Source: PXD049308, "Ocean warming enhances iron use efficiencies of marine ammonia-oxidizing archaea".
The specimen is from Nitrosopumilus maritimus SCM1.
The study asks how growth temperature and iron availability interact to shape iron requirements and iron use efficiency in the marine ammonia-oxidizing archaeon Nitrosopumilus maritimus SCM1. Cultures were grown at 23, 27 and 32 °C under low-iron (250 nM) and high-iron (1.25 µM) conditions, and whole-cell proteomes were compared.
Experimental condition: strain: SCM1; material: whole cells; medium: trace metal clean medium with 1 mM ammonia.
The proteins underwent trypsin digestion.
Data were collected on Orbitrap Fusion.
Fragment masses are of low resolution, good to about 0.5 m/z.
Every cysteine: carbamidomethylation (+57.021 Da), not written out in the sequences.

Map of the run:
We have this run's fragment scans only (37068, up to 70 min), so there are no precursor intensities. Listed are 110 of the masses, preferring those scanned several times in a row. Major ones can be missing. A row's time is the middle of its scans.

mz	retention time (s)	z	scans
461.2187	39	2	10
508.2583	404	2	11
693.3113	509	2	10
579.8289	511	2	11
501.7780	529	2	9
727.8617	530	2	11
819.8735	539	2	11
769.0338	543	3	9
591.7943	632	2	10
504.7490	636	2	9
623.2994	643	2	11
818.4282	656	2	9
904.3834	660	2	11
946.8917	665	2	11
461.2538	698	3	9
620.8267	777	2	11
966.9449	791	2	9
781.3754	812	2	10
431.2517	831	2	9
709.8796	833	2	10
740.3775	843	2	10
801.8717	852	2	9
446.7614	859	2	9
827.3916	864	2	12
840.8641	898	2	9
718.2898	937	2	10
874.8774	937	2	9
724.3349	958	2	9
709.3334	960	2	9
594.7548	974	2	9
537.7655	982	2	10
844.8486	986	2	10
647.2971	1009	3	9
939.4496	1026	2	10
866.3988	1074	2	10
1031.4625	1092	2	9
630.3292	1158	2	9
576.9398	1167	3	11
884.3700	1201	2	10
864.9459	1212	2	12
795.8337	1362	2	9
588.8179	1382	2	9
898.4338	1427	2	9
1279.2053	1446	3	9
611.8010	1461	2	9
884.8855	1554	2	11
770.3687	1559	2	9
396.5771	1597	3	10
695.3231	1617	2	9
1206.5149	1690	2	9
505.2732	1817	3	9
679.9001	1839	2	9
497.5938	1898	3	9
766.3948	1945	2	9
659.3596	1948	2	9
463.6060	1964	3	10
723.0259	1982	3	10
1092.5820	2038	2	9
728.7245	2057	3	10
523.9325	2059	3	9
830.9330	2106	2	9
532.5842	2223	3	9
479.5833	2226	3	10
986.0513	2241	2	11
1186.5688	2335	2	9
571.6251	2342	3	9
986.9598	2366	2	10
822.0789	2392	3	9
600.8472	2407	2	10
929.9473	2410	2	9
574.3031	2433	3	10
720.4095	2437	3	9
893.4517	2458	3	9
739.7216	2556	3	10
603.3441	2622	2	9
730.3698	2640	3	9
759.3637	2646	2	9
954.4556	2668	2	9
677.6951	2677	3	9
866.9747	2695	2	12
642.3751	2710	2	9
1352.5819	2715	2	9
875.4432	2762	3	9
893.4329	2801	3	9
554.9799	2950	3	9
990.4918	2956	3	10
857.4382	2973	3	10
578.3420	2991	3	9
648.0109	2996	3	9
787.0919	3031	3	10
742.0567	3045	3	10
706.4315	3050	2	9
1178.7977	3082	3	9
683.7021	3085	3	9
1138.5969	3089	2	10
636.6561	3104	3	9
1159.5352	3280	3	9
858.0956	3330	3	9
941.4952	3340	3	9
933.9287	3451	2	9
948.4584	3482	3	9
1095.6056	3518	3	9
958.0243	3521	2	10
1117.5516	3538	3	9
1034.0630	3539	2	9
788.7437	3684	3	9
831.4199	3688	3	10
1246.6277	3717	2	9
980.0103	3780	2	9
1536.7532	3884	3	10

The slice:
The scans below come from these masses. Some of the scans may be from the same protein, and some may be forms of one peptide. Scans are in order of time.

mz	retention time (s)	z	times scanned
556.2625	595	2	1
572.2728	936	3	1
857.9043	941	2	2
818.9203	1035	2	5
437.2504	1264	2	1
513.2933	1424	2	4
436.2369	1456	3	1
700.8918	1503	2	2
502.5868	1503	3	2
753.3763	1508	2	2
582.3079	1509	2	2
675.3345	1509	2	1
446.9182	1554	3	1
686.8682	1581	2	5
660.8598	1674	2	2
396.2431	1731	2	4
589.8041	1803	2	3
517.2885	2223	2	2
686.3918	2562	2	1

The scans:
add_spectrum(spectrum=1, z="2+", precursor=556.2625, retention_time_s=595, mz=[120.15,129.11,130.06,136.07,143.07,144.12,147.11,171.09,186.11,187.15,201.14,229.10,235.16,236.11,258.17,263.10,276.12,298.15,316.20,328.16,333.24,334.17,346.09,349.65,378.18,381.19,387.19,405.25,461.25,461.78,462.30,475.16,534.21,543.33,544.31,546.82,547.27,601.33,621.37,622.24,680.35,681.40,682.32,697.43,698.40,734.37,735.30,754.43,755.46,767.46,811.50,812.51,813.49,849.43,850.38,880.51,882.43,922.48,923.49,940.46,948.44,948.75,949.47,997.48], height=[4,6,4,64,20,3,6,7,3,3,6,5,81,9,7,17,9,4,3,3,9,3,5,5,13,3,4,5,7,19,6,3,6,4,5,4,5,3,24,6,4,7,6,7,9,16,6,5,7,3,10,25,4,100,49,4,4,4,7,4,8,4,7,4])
Potential peptides: {"YVDISEEEK": "99%"}
Protein: site-specific DNA-methyltransferase (adenine-specific) (Nmar_0606, A9A373)
Labelled peaks:
y1-H2O	129.11
y1	147.11
a2	235.16
y2-H2O	258.17
b2	263.10
y2	276.12
b3	378.18
y3-H2O	387.19
y3	405.25
y4	534.21
precursor-H2O++	547.27
y5	621.37
y5 M+1	622.24
y6	734.37
y6 M+1	735.30
y7	849.43
y7 M+1	850.38
y8	948.44

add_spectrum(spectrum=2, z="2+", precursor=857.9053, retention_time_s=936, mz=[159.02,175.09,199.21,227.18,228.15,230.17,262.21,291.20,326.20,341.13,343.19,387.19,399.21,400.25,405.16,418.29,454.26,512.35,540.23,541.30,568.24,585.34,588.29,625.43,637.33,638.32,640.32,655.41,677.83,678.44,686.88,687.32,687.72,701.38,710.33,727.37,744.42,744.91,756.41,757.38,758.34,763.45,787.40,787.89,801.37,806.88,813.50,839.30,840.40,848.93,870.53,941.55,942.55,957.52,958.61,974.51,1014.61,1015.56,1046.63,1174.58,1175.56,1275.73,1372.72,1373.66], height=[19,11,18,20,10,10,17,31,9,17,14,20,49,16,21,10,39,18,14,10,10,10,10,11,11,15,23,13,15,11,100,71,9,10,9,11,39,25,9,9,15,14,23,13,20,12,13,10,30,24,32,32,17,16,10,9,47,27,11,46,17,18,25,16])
Potential peptides: {"INDPTCGSGGMLIHSR": "99%"}
Protein: site-specific DNA-methyltransferase (adenine-specific) (Nmar_0606, A9A373)
Labelled peaks:
y1	175.09
b2	228.15
y2	262.21
b3-NH3	326.20
b3	343.19
y3	399.21
y3 M+1	400.25
y4	512.35
b5	541.30
y5	625.43
y12++	638.32
y13++	686.88
b6	701.38
b14++	727.37
y14++	744.42
y6	756.41
b7	758.34
y15++	801.37
y7	813.50
precursor-H2O++	848.93
y8	870.53
y9	957.52
y9 M+1	958.61
y10	1014.61
y10 M+1	1015.56
y11	1174.58
y11 M+1	1175.56
y12	1275.73
y13	1372.72
y13 M+1	1373.66

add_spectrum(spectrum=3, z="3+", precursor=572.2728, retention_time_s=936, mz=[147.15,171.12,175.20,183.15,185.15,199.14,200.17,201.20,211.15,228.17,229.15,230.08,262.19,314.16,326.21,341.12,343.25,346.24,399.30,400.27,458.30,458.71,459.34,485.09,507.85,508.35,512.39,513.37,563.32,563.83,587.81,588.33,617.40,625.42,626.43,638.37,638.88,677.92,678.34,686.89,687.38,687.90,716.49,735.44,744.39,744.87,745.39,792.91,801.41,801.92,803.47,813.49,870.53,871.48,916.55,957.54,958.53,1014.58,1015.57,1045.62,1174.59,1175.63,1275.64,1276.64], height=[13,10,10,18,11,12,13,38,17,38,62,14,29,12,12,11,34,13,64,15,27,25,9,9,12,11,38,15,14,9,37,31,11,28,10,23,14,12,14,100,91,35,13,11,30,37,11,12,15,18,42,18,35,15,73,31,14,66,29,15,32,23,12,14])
Same neutral mass as scan 2, in a different charge state and at about the same time. Shared peaks include scan 2's y9, y10, y11, y12, y12++, y13++, y14++ and y15++.
Potential peptides: {"INDPTCGSGGMLIHSR": "99%"}
Protein: site-specific DNA-methyltransferase (adenine-specific) (Nmar_0606, A9A373)
Labelled peaks:
y1	175.20
a2 or y3++	200.17
b2-NH3	211.15
b2	228.17
y2	262.19
b3-NH3	326.21
b3	343.25
y3	399.30
y3 M+1	400.27
y13+++	458.30
y10++	507.85
y4	512.39
y4 M+1	513.37
y11++	587.81
y5	625.42
y5 M+1	626.43
y12++	638.37
y13-H2O++	677.92
y13++	686.89
y14-H2O++	735.44
y14++	744.39
y15++	801.41
y7	813.49
y8	870.53
y8 M+1	871.48
y9	957.54
y9 M+1	958.53
y10	1014.58
y10 M+1	1015.57
y11	1174.59
y11 M+1	1175.63
y12	1275.64

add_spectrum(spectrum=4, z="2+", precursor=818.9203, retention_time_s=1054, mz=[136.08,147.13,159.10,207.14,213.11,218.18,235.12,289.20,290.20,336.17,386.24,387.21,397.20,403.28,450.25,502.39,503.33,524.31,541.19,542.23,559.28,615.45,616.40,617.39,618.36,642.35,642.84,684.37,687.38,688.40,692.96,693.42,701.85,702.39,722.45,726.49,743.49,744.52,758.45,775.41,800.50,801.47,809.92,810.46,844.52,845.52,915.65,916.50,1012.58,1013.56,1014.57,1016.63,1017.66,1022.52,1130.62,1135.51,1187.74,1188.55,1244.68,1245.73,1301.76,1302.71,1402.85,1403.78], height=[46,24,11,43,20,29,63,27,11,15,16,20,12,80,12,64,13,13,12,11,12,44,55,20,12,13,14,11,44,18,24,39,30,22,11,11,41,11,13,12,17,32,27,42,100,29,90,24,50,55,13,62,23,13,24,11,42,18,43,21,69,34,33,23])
Potential peptides: {"YATGGGNTATQIVNAAK": "99%"}
Protein: UspA domain protein (Nmar_1659, A9A1P0)
Labelled peaks:
y1	147.13
a2	207.14
y2	218.18
b2	235.12
y3	289.20
b3	336.17
y4-NH3	386.24
y4	403.28
b5	450.25
y5	502.39
y5 M+1	503.33
y6	615.45
y14-H2O++	642.35
y15-H2O++	692.96
y15++	701.85
b8	722.45
y7-NH3	726.49
y7	743.49
y7 M+1	744.52
b9-H2O	775.41
precursor-H2O++	809.92
y8	844.52
y8 M+1	845.52
y9	915.65
y9 M+1	916.50
y10	1016.63
y10 M+1	1017.66
b11	1022.52
y11	1130.62
b12	1135.51
y12	1187.74
y12 M+1	1188.55
y13	1244.68
y13 M+1	1245.73
y14	1301.76
y14 M+1	1302.71
y15	1402.85
y15 M+1	1403.78

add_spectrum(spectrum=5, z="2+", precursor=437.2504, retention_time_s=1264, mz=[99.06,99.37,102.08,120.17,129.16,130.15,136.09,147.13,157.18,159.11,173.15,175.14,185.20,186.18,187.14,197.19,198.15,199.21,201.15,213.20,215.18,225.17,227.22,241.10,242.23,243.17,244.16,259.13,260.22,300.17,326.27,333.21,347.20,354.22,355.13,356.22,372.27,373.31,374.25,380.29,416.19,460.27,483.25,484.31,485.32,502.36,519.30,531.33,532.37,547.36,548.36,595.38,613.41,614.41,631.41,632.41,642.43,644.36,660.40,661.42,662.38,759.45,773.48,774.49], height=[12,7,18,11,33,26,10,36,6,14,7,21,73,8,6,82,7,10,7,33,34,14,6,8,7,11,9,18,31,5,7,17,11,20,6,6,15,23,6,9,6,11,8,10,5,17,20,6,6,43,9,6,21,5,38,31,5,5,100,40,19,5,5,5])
Potential peptides: {"EIEELLK": "99%"}
Protein: site-specific DNA-methyltransferase (adenine-specific) (Nmar_0606, A9A373)
Labelled peaks:
a1	102.08
y1-H2O	129.16
y1	147.13
a2	215.18
b2-H2O	225.17
b2	243.17
y2	260.22
b3-H2O	354.22
b3-H2O M+1	355.13
b3	372.27
y3	373.31
y3 M+1	374.25
b4-H2O	483.25
y4-H2O	484.31
y4	502.36
y5-H2O	613.41
y5	631.41

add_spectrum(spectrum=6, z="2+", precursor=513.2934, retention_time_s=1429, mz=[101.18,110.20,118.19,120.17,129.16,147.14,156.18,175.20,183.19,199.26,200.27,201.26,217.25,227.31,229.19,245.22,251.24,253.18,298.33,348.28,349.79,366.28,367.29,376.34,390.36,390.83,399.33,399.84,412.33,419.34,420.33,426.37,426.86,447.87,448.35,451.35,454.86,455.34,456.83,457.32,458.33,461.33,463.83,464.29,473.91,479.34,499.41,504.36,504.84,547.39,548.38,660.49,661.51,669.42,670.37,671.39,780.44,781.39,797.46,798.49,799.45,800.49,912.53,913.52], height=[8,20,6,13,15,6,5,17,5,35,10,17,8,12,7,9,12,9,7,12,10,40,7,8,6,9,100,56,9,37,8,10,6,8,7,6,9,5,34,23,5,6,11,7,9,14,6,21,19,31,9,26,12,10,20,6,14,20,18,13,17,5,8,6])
Potential peptides: {"LDHIKPFGV": "99%"}
Protein: Large ribosomal subunit protein eL21 (rpl21e, A9A3L8)
Labelled peaks:
y1-NH3	101.18
H immonium	110.20
y1	118.19
F immonium	120.17
y2	175.20
a2	201.26
b2	229.19
b3-H2O	348.28
b3	366.28
b3 M+1	367.29
y7++	399.33
y4	419.34
y4 M+1	420.33
b7++	426.37
a4	451.35
b8++	454.86
y8++	456.83
b4-H2O	461.33
b4	479.34
precursor-H2O++	504.36
y5	547.39
y5 M+1	548.38
y6	660.49
y6 M+1	661.51
y7	797.46
y8	912.53

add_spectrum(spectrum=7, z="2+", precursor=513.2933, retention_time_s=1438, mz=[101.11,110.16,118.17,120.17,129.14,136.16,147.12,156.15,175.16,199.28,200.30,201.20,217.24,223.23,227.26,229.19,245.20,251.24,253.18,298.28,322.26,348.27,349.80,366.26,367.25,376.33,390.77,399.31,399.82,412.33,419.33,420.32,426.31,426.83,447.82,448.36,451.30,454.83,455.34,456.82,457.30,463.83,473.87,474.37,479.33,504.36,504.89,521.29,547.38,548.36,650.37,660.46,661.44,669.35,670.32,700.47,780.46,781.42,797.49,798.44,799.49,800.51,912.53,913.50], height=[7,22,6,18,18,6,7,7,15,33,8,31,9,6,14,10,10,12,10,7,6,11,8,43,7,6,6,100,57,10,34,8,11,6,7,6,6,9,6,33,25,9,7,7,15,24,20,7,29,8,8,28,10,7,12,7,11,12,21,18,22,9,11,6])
The same precursor as scan 6 and at about the same time. The peaks in common include that scan's y2, y4, y5, y6, y7, y7++, y8 and y8++.
Potential peptides: {"LDHIKPFGV": "99%"}
Protein: Large ribosomal subunit protein eL21 (rpl21e, A9A3L8)
Labelled peaks:
y1-NH3	101.11
H immonium	110.16
y1	118.17
F immonium	120.17
y2	175.16
a2	201.20
b2	229.19
y3	322.26
b3-H2O	348.27
b3	366.26
b3 M+1	367.25
y7++	399.31
y4	419.33
y4 M+1	420.32
b7++	426.31
y8-H2O++	447.82
a4	451.30
b8++	454.83
y8++	456.82
b4	479.33
precursor-H2O++	504.36
y5	547.38
y5 M+1	548.36
y6	660.46
y6 M+1	661.44
y7-NH3	780.46
y7	797.49
y8	912.53
y8 M+1	913.50

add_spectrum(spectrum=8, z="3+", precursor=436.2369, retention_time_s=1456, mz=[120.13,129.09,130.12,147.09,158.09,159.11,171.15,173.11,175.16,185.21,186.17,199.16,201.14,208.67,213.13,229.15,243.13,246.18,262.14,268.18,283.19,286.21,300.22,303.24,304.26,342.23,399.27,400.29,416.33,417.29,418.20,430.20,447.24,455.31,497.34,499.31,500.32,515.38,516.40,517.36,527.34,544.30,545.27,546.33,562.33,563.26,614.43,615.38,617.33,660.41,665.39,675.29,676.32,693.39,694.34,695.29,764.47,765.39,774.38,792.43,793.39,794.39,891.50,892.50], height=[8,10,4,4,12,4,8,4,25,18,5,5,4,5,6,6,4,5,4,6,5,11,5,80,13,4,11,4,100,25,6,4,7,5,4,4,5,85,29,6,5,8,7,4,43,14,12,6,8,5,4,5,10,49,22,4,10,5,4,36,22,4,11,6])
Potential peptides: {"KGNFDMVVIGAR": "99%"}
Protein: UspA domain protein (Nmar_1659, A9A1P0)
Labelled peaks:
F immonium	120.13
a2 or y1-NH3	158.09
y1	175.16
y4++	208.67
y2-NH3	229.15
y2	246.18
b3-NH3	283.19
y3-NH3	286.21
b3	300.22
y3	303.24
y4-NH3	399.27
y4-NH3 M+1	400.29
y4	416.33
y4 M+1	417.29
b4	447.24
y5-H2O	497.34
y5	515.38
y5 M+1	516.40
b5-H2O	544.30
b5	562.33
b5 M+1	563.26
y6	614.43
y6 M+1	615.38
b6-NH3	676.32
b6	693.39
b6 M+1	694.34
b7-H2O	774.38
b7	792.43
b7 M+1	793.39
b8	891.50
b8 M+1	892.50

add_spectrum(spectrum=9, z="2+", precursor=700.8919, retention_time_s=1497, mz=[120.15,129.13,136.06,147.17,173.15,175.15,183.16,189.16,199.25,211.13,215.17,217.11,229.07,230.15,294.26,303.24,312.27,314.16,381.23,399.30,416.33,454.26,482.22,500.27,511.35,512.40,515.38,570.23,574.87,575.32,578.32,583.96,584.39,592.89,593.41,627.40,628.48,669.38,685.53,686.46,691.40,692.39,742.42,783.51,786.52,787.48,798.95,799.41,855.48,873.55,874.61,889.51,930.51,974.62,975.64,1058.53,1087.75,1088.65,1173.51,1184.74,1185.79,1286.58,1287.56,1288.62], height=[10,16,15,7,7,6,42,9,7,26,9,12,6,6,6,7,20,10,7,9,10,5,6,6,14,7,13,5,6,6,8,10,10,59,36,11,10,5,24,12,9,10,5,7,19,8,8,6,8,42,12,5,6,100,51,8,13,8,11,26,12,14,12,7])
Potential peptides: {"SEPITSTGIVLAGR": "99%"}
Protein: tRNA intron endonuclease (Nmar_1039, A9A3K3)
Labelled peaks:
y1	175.15
a2	189.16
b2-H2O	199.25
y2-NH3	215.17
b2	217.11
y3	303.24
b3	314.16
a4 or y4-NH3	399.30
y4	416.33
a5	500.27
y5	515.38
y12-H2O++	583.96
y12++	592.89
y6	628.48
y7	685.53
y7 M+1	686.46
y8	786.52
y8 M+1	787.48
y9-H2O	855.48
y9	873.55
y9 M+1	874.61
y10	974.62
y10 M+1	975.64
y11	1087.75
y11 M+1	1088.65
y12	1184.74
y12 M+1	1185.79

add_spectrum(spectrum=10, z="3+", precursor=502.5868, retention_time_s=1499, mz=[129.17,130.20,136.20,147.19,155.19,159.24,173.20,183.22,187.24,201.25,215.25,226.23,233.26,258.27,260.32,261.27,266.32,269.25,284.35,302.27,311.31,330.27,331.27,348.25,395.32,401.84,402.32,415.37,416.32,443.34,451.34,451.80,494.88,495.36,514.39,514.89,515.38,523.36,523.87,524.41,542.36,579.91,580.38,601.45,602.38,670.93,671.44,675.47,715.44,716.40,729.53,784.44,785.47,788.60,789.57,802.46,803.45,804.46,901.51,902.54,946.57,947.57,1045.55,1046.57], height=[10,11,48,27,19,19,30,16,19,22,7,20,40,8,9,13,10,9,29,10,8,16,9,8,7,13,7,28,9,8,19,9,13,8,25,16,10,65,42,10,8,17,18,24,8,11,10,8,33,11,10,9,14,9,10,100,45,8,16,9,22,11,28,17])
Potential peptides: {"EAFLGSVSNSVMHK": "99%"}
Protein: UspA domain protein (Nmar_1659, A9A1P0)
Labelled peaks:
y1-H2O	129.17
y1-NH3	130.20
y1	147.19
a2	173.20
b2-H2O	183.22
b2	201.25
y2	284.35
b3-H2O	330.27
b3	348.25
y7++	401.84
y3	415.37
y3 M+1	416.32
b4-H2O	443.34
y8++	451.34
y9++	494.88
y4	514.39
y10++	523.36
y11++	579.91
y5	601.45
y5 M+1	602.38
b13-H2O++	671.44
y6	715.44
y6 M+1	716.40
y7-H2O	784.44
y7-NH3	785.47
y7	802.46
y7 M+1	803.45
y8	901.51
y8 M+1	902.54
y10	1045.55
y10 M+1	1046.57

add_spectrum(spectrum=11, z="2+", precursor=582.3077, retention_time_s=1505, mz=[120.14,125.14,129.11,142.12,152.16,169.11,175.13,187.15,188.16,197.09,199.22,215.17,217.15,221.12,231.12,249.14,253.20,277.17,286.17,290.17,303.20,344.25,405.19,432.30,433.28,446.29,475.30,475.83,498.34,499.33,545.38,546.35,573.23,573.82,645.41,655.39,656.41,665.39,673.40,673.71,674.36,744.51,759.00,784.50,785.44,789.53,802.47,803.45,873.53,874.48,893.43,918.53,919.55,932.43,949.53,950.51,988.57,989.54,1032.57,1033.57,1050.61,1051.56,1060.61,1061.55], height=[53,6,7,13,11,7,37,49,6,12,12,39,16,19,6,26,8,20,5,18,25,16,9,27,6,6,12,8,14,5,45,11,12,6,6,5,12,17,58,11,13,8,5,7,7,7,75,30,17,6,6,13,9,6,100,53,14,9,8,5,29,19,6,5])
Potential peptides: {"LTFEQLEQR": "99%"}
Protein: site-specific DNA-methyltransferase (adenine-specific) (Nmar_0606, A9A373)
Labelled peaks:
F immonium	120.14
y1	175.13
a2	187.15
b2-H2O	197.09
b2	215.17
y2-NH3	286.17
y2	303.20
b3-H2O	344.25
y3	432.30
y3 M+1	433.28
y7++	475.30
y4	545.38
y4 M+1	546.35
precursor-H2O++	573.23
y5-H2O	655.39
y5-NH3	656.41
y5	673.40
y6-H2O	784.50
y6-NH3	785.44
y6	802.47
y6 M+1	803.45
y7-NH3	932.43
y7	949.53
y7 M+1	950.51
y8-H2O	1032.57
y8	1050.61
y8 M+1	1051.56

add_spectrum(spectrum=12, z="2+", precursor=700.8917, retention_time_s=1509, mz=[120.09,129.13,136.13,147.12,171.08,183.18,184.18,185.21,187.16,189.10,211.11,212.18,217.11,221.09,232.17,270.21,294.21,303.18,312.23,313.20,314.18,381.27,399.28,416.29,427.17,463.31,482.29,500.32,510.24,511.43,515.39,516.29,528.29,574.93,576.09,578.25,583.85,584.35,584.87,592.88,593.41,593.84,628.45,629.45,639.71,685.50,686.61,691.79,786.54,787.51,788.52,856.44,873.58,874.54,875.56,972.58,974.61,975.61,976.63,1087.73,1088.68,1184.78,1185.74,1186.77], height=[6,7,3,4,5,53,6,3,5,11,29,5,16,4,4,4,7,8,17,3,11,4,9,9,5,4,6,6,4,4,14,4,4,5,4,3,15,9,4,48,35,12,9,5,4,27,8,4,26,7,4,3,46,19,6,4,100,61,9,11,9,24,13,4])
Same precursor as scan 9 and at about the same time. The peaks in common include scan 9's y6, y7, y8, y9, y10, y11, y12 and y12++.
Potential peptides: {"SEPITSTGIVLAGR": "99%"}
Protein: tRNA intron endonuclease (Nmar_1039, A9A3K3)
Labelled peaks:
a2	189.10
b2	217.11
y2	232.17
y3	303.18
b3	314.18
a4 or y4-NH3	399.28
y4	416.29
b4	427.17
a5	500.32
b5-H2O	510.24
y5	515.39
y5 M+1	516.29
b5	528.29
y12++	592.88
y6	628.45
y7	685.50
y7 M+1	686.61
y8	786.54
y8 M+1	787.51
y9-NH3	856.44
y9	873.58
y9 M+1	874.54
y10	974.61
y10 M+1	975.61
y11	1087.73
y11 M+1	1088.68
y12	1184.78
y12 M+1	1185.74

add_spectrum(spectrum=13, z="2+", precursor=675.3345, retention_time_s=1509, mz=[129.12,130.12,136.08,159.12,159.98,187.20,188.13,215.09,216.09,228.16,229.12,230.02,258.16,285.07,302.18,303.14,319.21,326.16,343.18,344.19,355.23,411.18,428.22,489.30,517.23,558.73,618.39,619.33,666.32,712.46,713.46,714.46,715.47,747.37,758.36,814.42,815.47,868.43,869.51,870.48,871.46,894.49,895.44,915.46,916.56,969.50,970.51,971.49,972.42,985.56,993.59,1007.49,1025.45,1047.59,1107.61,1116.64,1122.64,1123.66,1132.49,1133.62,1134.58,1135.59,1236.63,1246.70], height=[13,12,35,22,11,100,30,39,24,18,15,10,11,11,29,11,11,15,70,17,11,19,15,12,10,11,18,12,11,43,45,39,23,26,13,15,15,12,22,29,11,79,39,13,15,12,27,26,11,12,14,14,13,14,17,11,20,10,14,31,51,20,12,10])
Potential peptides: {"LNDIFEENVEK": "99%"}
Protein: site-specific DNA-methyltransferase (adenine-specific) (Nmar_0606, A9A373)
Labelled peaks:
y1-H2O	129.12
b2	228.16
y2-H2O	258.16
b3-NH3	326.16
b3	343.18
a4	428.22
y4	489.30
y5	618.39
precursor-H2O++	666.32
y6	747.37
y7	894.49
y7 M+1	895.44
y8	1007.49
y9	1122.64
y9 M+1	1123.66
y10	1236.63

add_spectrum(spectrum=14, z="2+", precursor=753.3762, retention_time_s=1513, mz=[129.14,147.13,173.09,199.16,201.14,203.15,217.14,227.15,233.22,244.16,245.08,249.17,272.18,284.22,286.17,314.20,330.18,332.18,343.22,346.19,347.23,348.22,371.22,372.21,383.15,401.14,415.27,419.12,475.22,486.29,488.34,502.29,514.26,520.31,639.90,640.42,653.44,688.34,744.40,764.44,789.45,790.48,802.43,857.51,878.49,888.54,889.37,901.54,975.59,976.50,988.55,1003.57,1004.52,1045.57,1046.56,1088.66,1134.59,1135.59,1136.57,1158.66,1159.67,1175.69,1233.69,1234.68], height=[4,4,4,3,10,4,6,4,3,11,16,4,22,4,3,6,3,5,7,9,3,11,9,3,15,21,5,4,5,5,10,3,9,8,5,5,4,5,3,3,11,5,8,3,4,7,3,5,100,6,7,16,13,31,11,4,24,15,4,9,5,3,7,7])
Same neutral mass as scan 10, in a different charge state and at about the same time. Shared peaks include scan 10's b3, y1, y2, y3, y4, y7, y8 and y10.
Potential peptides: {"EAFLGSVSNSVMHK": "99%"}
Protein: UspA domain protein (Nmar_1659, A9A1P0)
Labelled peaks:
y1-H2O	129.14
y1	147.13
a2	173.09
b2	201.14
y2	284.22
b3-H2O	330.18
b3	348.22
y3	415.27
y4	514.26
y12++	653.44
precursor-H2O++	744.40
y7	802.43
b9-NH3	888.54
b9-NH3 M+1	889.37
y8	901.54
b10-NH3	975.59
b10-NH3 M+1	976.50
y9	988.55
y10	1045.57
y10 M+1	1046.56
y11	1158.66
y11 M+1	1159.67

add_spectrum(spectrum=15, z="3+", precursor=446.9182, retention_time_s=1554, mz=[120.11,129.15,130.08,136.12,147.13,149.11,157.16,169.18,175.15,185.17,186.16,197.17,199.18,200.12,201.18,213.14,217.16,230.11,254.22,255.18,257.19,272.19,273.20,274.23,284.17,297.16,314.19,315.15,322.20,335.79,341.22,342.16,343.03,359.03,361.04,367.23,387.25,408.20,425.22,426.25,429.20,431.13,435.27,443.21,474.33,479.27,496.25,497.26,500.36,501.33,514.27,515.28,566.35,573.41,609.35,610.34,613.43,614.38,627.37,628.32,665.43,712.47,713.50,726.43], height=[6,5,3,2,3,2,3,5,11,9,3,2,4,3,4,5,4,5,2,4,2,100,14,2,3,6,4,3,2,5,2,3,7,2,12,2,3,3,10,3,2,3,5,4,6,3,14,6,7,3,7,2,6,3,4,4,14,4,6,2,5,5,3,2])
Potential peptides: {"EGQQALVIIDPR": "99%"}
Protein: Large ribosomal subunit protein eL21 (rpl21e, A9A3L8)
Labelled peaks:
y1-H2O	157.16
y1	175.15
y2-H2O	254.22
y2	272.19
b3-H2O	297.16
y3	387.25
b4-H2O	425.22
b4	443.21
b5-H2O	496.25
y4	500.36
y4 M+1	501.33
b5	514.27
b5 M+1	515.28
y5	613.43
y5 M+1	614.38
b6	627.37
b6 M+1	628.32
y6	712.47
y6 M+1	713.50
b7	726.43

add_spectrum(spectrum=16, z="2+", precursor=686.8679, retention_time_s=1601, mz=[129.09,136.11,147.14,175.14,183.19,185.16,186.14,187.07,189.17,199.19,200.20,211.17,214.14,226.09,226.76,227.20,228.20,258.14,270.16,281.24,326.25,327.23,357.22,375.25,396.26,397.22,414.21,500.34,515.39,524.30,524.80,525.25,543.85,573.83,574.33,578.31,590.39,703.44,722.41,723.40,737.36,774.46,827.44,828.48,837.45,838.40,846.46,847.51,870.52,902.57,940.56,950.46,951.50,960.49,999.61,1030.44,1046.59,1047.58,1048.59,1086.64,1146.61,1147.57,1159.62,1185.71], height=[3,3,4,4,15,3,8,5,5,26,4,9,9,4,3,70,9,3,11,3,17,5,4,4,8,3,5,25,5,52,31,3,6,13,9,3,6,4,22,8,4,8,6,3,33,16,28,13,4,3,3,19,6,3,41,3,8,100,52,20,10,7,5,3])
Potential peptides: {"ILVPLDGSANSMR": "99%"}
Protein: UspA domain protein (Nmar_1659, A9A1P0)
Labelled peaks:
y1	175.14
a2	199.19
b2	227.20
b3	326.25
y3-H2O	375.25
y10++	524.30
y11++	573.83
y5	578.31
y7	722.41
y7 M+1	723.40
y8	837.45
y8 M+1	838.40
y9	950.46
y9 M+1	951.50
y10-NH3	1030.44
y10	1047.58
y10 M+1	1048.59
y11	1146.61
y11 M+1	1147.57

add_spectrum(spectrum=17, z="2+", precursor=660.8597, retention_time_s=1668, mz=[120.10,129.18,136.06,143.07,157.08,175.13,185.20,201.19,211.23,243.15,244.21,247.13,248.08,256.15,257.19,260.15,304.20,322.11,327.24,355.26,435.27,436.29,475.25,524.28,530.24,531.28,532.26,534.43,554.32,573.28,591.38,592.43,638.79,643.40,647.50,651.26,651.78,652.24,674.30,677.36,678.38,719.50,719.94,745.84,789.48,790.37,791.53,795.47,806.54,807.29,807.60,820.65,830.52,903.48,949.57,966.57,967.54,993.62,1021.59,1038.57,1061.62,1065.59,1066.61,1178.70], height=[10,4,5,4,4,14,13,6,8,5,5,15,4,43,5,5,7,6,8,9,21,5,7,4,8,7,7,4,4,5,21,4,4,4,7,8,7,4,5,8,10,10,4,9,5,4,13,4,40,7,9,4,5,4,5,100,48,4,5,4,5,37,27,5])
Potential peptides: {"AAIVCSQGVLFR": "99%"}
Protein: site-specific DNA-methyltransferase (adenine-specific) (Nmar_0606, A9A373)
Labelled peaks:
F immonium	120.10
b2	143.07
y1-H2O	157.08
y1	175.13
b3	256.15
y2-H2O	304.20
y2	322.11
a4	327.24
b4	355.26
y3	435.27
y3 M+1	436.29
y4	534.43
y5-H2O	573.28
y5	591.38
y5 M+1	592.43
y6	719.50
y7-NH3	789.48
y7	806.54
y8-NH3	949.57
y8	966.57
y8 M+1	967.54
y9	1065.59
y9 M+1	1066.61
y10	1178.70

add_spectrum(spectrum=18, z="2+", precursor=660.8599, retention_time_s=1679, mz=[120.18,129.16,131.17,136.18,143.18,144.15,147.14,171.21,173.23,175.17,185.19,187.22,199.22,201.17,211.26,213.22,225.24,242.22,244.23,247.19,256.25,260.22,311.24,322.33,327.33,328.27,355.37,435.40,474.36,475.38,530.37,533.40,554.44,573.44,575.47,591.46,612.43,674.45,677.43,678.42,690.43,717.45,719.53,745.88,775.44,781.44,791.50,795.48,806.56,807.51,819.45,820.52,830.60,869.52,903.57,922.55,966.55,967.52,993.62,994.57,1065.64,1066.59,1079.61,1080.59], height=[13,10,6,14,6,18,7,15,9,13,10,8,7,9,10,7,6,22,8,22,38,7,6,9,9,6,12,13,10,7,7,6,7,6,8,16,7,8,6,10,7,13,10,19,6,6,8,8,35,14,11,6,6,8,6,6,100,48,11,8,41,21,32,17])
The same precursor as scan 17 and at about the same time. Recurring here: scan 17's y1, y2, y3, y5, y6, y7, y8 and y9.
Potential peptides: {"AAIVCSQGVLFR": "99%"}
Protein: site-specific DNA-methyltransferase (adenine-specific) (Nmar_0606, A9A373)
Labelled peaks:
F immonium	120.18
b2	143.18
y1	175.17
b3	256.25
y2	322.33
a4	327.33
b4	355.37
y3	435.40
y9++	533.40
y5-H2O	573.44
y5	591.46
y6	719.53
y7	806.56
y7 M+1	807.51
b9-NH3	869.52
y8	966.55
y8 M+1	967.52
y9	1065.64
y9 M+1	1066.59

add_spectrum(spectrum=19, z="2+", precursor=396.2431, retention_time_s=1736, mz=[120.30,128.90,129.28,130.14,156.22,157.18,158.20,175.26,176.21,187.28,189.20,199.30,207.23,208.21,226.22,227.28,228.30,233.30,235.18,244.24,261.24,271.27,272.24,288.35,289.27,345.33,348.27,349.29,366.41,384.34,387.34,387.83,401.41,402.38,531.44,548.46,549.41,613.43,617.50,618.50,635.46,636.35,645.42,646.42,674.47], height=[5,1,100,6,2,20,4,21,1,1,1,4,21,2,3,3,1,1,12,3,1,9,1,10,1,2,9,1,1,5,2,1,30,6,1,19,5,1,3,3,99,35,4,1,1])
Potential peptides: {"GVSFLLR": "99%"}
Protein: Large ribosomal subunit protein eL21 (rpl21e, A9A3L8)
Labelled peaks:
F immonium	120.30
a2	129.28
b2	157.18
y1	175.26
b3-H2O	226.22
b3	244.24
y2-NH3	271.27
y2	288.35
y3-NH3	384.34
y3	401.41
y3 M+1	402.38
y4	548.46
y4 M+1	549.41
y5-NH3	618.50
y5	635.46
y5 M+1	636.35

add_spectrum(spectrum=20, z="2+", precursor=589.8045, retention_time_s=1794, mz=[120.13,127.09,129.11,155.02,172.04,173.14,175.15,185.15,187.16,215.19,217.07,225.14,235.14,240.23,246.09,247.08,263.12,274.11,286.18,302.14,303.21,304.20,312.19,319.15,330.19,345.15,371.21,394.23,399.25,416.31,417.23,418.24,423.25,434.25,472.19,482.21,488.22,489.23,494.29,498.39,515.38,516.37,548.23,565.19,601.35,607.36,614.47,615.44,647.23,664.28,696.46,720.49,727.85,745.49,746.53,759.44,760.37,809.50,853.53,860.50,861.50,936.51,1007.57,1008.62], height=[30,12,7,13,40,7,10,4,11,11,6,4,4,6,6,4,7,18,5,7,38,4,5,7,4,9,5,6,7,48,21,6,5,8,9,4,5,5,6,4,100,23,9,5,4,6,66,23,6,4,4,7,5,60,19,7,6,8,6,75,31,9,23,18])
Compared with scan 8, the neutral mass is about 128.09 Da lighter. The peaks in common include scan 8's y1, y2, y3, y4, y5 and y6. Moved by the same mass: scan 8's b3 to 172.04 (b2 here), b4 to 319.15 (b3 here), b5 to 434.25 (b4 here), b6 to 565.19 (b5 here), b7 to 664.28 (b6 here).
Potential peptides: {"GNFDMVVIGAR": "99%"}
Protein: UspA domain protein (Nmar_1659, A9A1P0)
Labelled peaks:
F immonium	120.13
b2-NH3	155.02
b2	172.04
y1	175.15
y2	246.09
y3-NH3	286.18
b3-NH3	302.14
y3	303.21
b3	319.15
y4-NH3	399.25
y4	416.31
b4	434.25
y5-NH3	498.39
y5	515.38
y5 M+1	516.37
b5-NH3	548.23
b5	565.19
y6	614.47
y6 M+1	615.44
b6-NH3	647.23
b6	664.28
y7	745.49
y7 M+1	746.53
y8	860.50
y8 M+1	861.50
y9	1007.57
y9 M+1	1008.62

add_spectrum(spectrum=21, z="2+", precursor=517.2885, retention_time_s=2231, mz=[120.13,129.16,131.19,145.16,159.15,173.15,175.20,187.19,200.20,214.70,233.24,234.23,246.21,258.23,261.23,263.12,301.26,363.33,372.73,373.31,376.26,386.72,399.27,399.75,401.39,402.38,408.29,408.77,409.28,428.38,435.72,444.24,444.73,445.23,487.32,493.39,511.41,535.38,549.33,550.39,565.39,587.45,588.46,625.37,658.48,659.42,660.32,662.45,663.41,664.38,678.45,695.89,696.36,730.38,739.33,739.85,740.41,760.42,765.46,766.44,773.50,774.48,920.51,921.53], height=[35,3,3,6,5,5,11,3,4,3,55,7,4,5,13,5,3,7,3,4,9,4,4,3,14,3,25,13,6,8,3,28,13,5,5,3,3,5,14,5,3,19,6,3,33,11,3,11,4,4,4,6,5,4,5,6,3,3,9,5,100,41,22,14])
Potential peptides: {"LFDAADILR": "99%"}
Protein: site-specific DNA-methyltransferase (adenine-specific) (Nmar_0606, A9A373)
Labelled peaks:
F immonium	120.13
y1	175.20
a2	233.24
b2	261.23
b3	376.26
y3	401.39
y3 M+1	402.38
y5	587.45
y5 M+1	588.46
y6	658.48
y6 M+1	659.42
y7	773.50
y7 M+1	774.48
y8	920.51
y8 M+1	921.53

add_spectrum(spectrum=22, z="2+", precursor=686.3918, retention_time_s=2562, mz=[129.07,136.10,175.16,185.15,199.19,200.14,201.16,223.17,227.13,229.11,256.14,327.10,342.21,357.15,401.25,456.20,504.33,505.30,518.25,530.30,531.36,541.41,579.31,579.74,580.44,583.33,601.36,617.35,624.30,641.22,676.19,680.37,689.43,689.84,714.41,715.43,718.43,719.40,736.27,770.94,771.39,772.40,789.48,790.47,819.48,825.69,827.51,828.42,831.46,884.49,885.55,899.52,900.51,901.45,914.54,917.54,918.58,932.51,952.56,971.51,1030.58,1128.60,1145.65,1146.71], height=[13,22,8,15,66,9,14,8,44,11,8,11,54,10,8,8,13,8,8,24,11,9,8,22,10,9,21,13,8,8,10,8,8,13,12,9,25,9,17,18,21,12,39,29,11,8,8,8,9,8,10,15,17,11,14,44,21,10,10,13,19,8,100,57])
Potential peptides: {"IIDIQATIDELK": "99%"}
Protein: site-specific DNA-methyltransferase (adenine-specific) (Nmar_0606, A9A373)
Labelled peaks:
y1-H2O	129.07
a2	199.19
b2	227.13
b3	342.21
y4	504.33
b5	583.33
y5	617.35
y6	718.43
y6 M+1	719.40
y7	789.48
y8-H2O	899.52
y8-NH3	900.51
y8-NH3 M+1	901.45
y8	917.54
y8 M+1	918.58
y9	1030.58
y10-NH3	1128.60
y10	1145.65
y10 M+1	1146.71

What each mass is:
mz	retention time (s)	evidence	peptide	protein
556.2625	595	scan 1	YVDISEEEK	site-specific DNA-methyltransferase (adenine-specific) (A9A373)
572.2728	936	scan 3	INDPTCGSGGMLIHSR	site-specific DNA-methyltransferase (adenine-specific) (A9A373)
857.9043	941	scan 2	INDPTCGSGGMLIHSR	site-specific DNA-methyltransferase (adenine-specific) (A9A373)
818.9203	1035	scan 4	YATGGGNTATQIVNAAK	UspA domain protein (A9A1P0)
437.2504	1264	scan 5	EIEELLK	site-specific DNA-methyltransferase (adenine-specific) (A9A373)
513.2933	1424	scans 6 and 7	LDHIKPFGV	rpl21e
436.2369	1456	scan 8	KGNFDMVVIGAR	UspA domain protein (A9A1P0)
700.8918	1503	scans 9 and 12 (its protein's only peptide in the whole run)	SEPITSTGIVLAGR	tRNA intron endonuclease (A9A3K3) (rests on one peptide)
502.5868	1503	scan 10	EAFLGSVSNSVMHK	UspA domain protein (A9A1P0)
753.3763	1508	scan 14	EAFLGSVSNSVMHK	UspA domain protein (A9A1P0)
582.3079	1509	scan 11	LTFEQLEQR	site-specific DNA-methyltransferase (adenine-specific) (A9A373)
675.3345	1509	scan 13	LNDIFEENVEK	site-specific DNA-methyltransferase (adenine-specific) (A9A373)
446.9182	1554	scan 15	EGQQALVIIDPR	rpl21e
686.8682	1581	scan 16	ILVPLDGSANSMR	UspA domain protein (A9A1P0)
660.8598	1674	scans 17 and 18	AAIVCSQGVLFR	site-specific DNA-methyltransferase (adenine-specific) (A9A373)
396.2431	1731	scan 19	GVSFLLR	rpl21e
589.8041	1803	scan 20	GNFDMVVIGAR	UspA domain protein (A9A1P0)
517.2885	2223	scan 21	LFDAADILR	site-specific DNA-methyltransferase (adenine-specific) (A9A373)
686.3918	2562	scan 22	IIDIQATIDELK	site-specific DNA-methyltransferase (adenine-specific) (A9A373)

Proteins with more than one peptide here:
- Scans 1, 2, 3, 5, 11, 13, 17, 18, 21 and 22: 8 peptides of site-specific DNA-methyltransferase (adenine-specific) (Nmar_0606, A9A373). These scans cover residues 7-24, 45-55, 205-220, 236-242, 348-359 and 479-499 of its 523 residues.
- Scans 4, 8, 10, 14, 16 and 20: 5 peptides of UspA domain protein (Nmar_1659, A9A1P0). These scans cover residues 7-19, 83-111 and 118-131 of its 140 residues.
- Scans 6, 7, 15 and 19: 3 peptides of Large ribosomal subunit protein eL21 (rpl21e, A9A3L8). These scans cover residues 28-34, 38-49 and 91-99 of its 99 residues.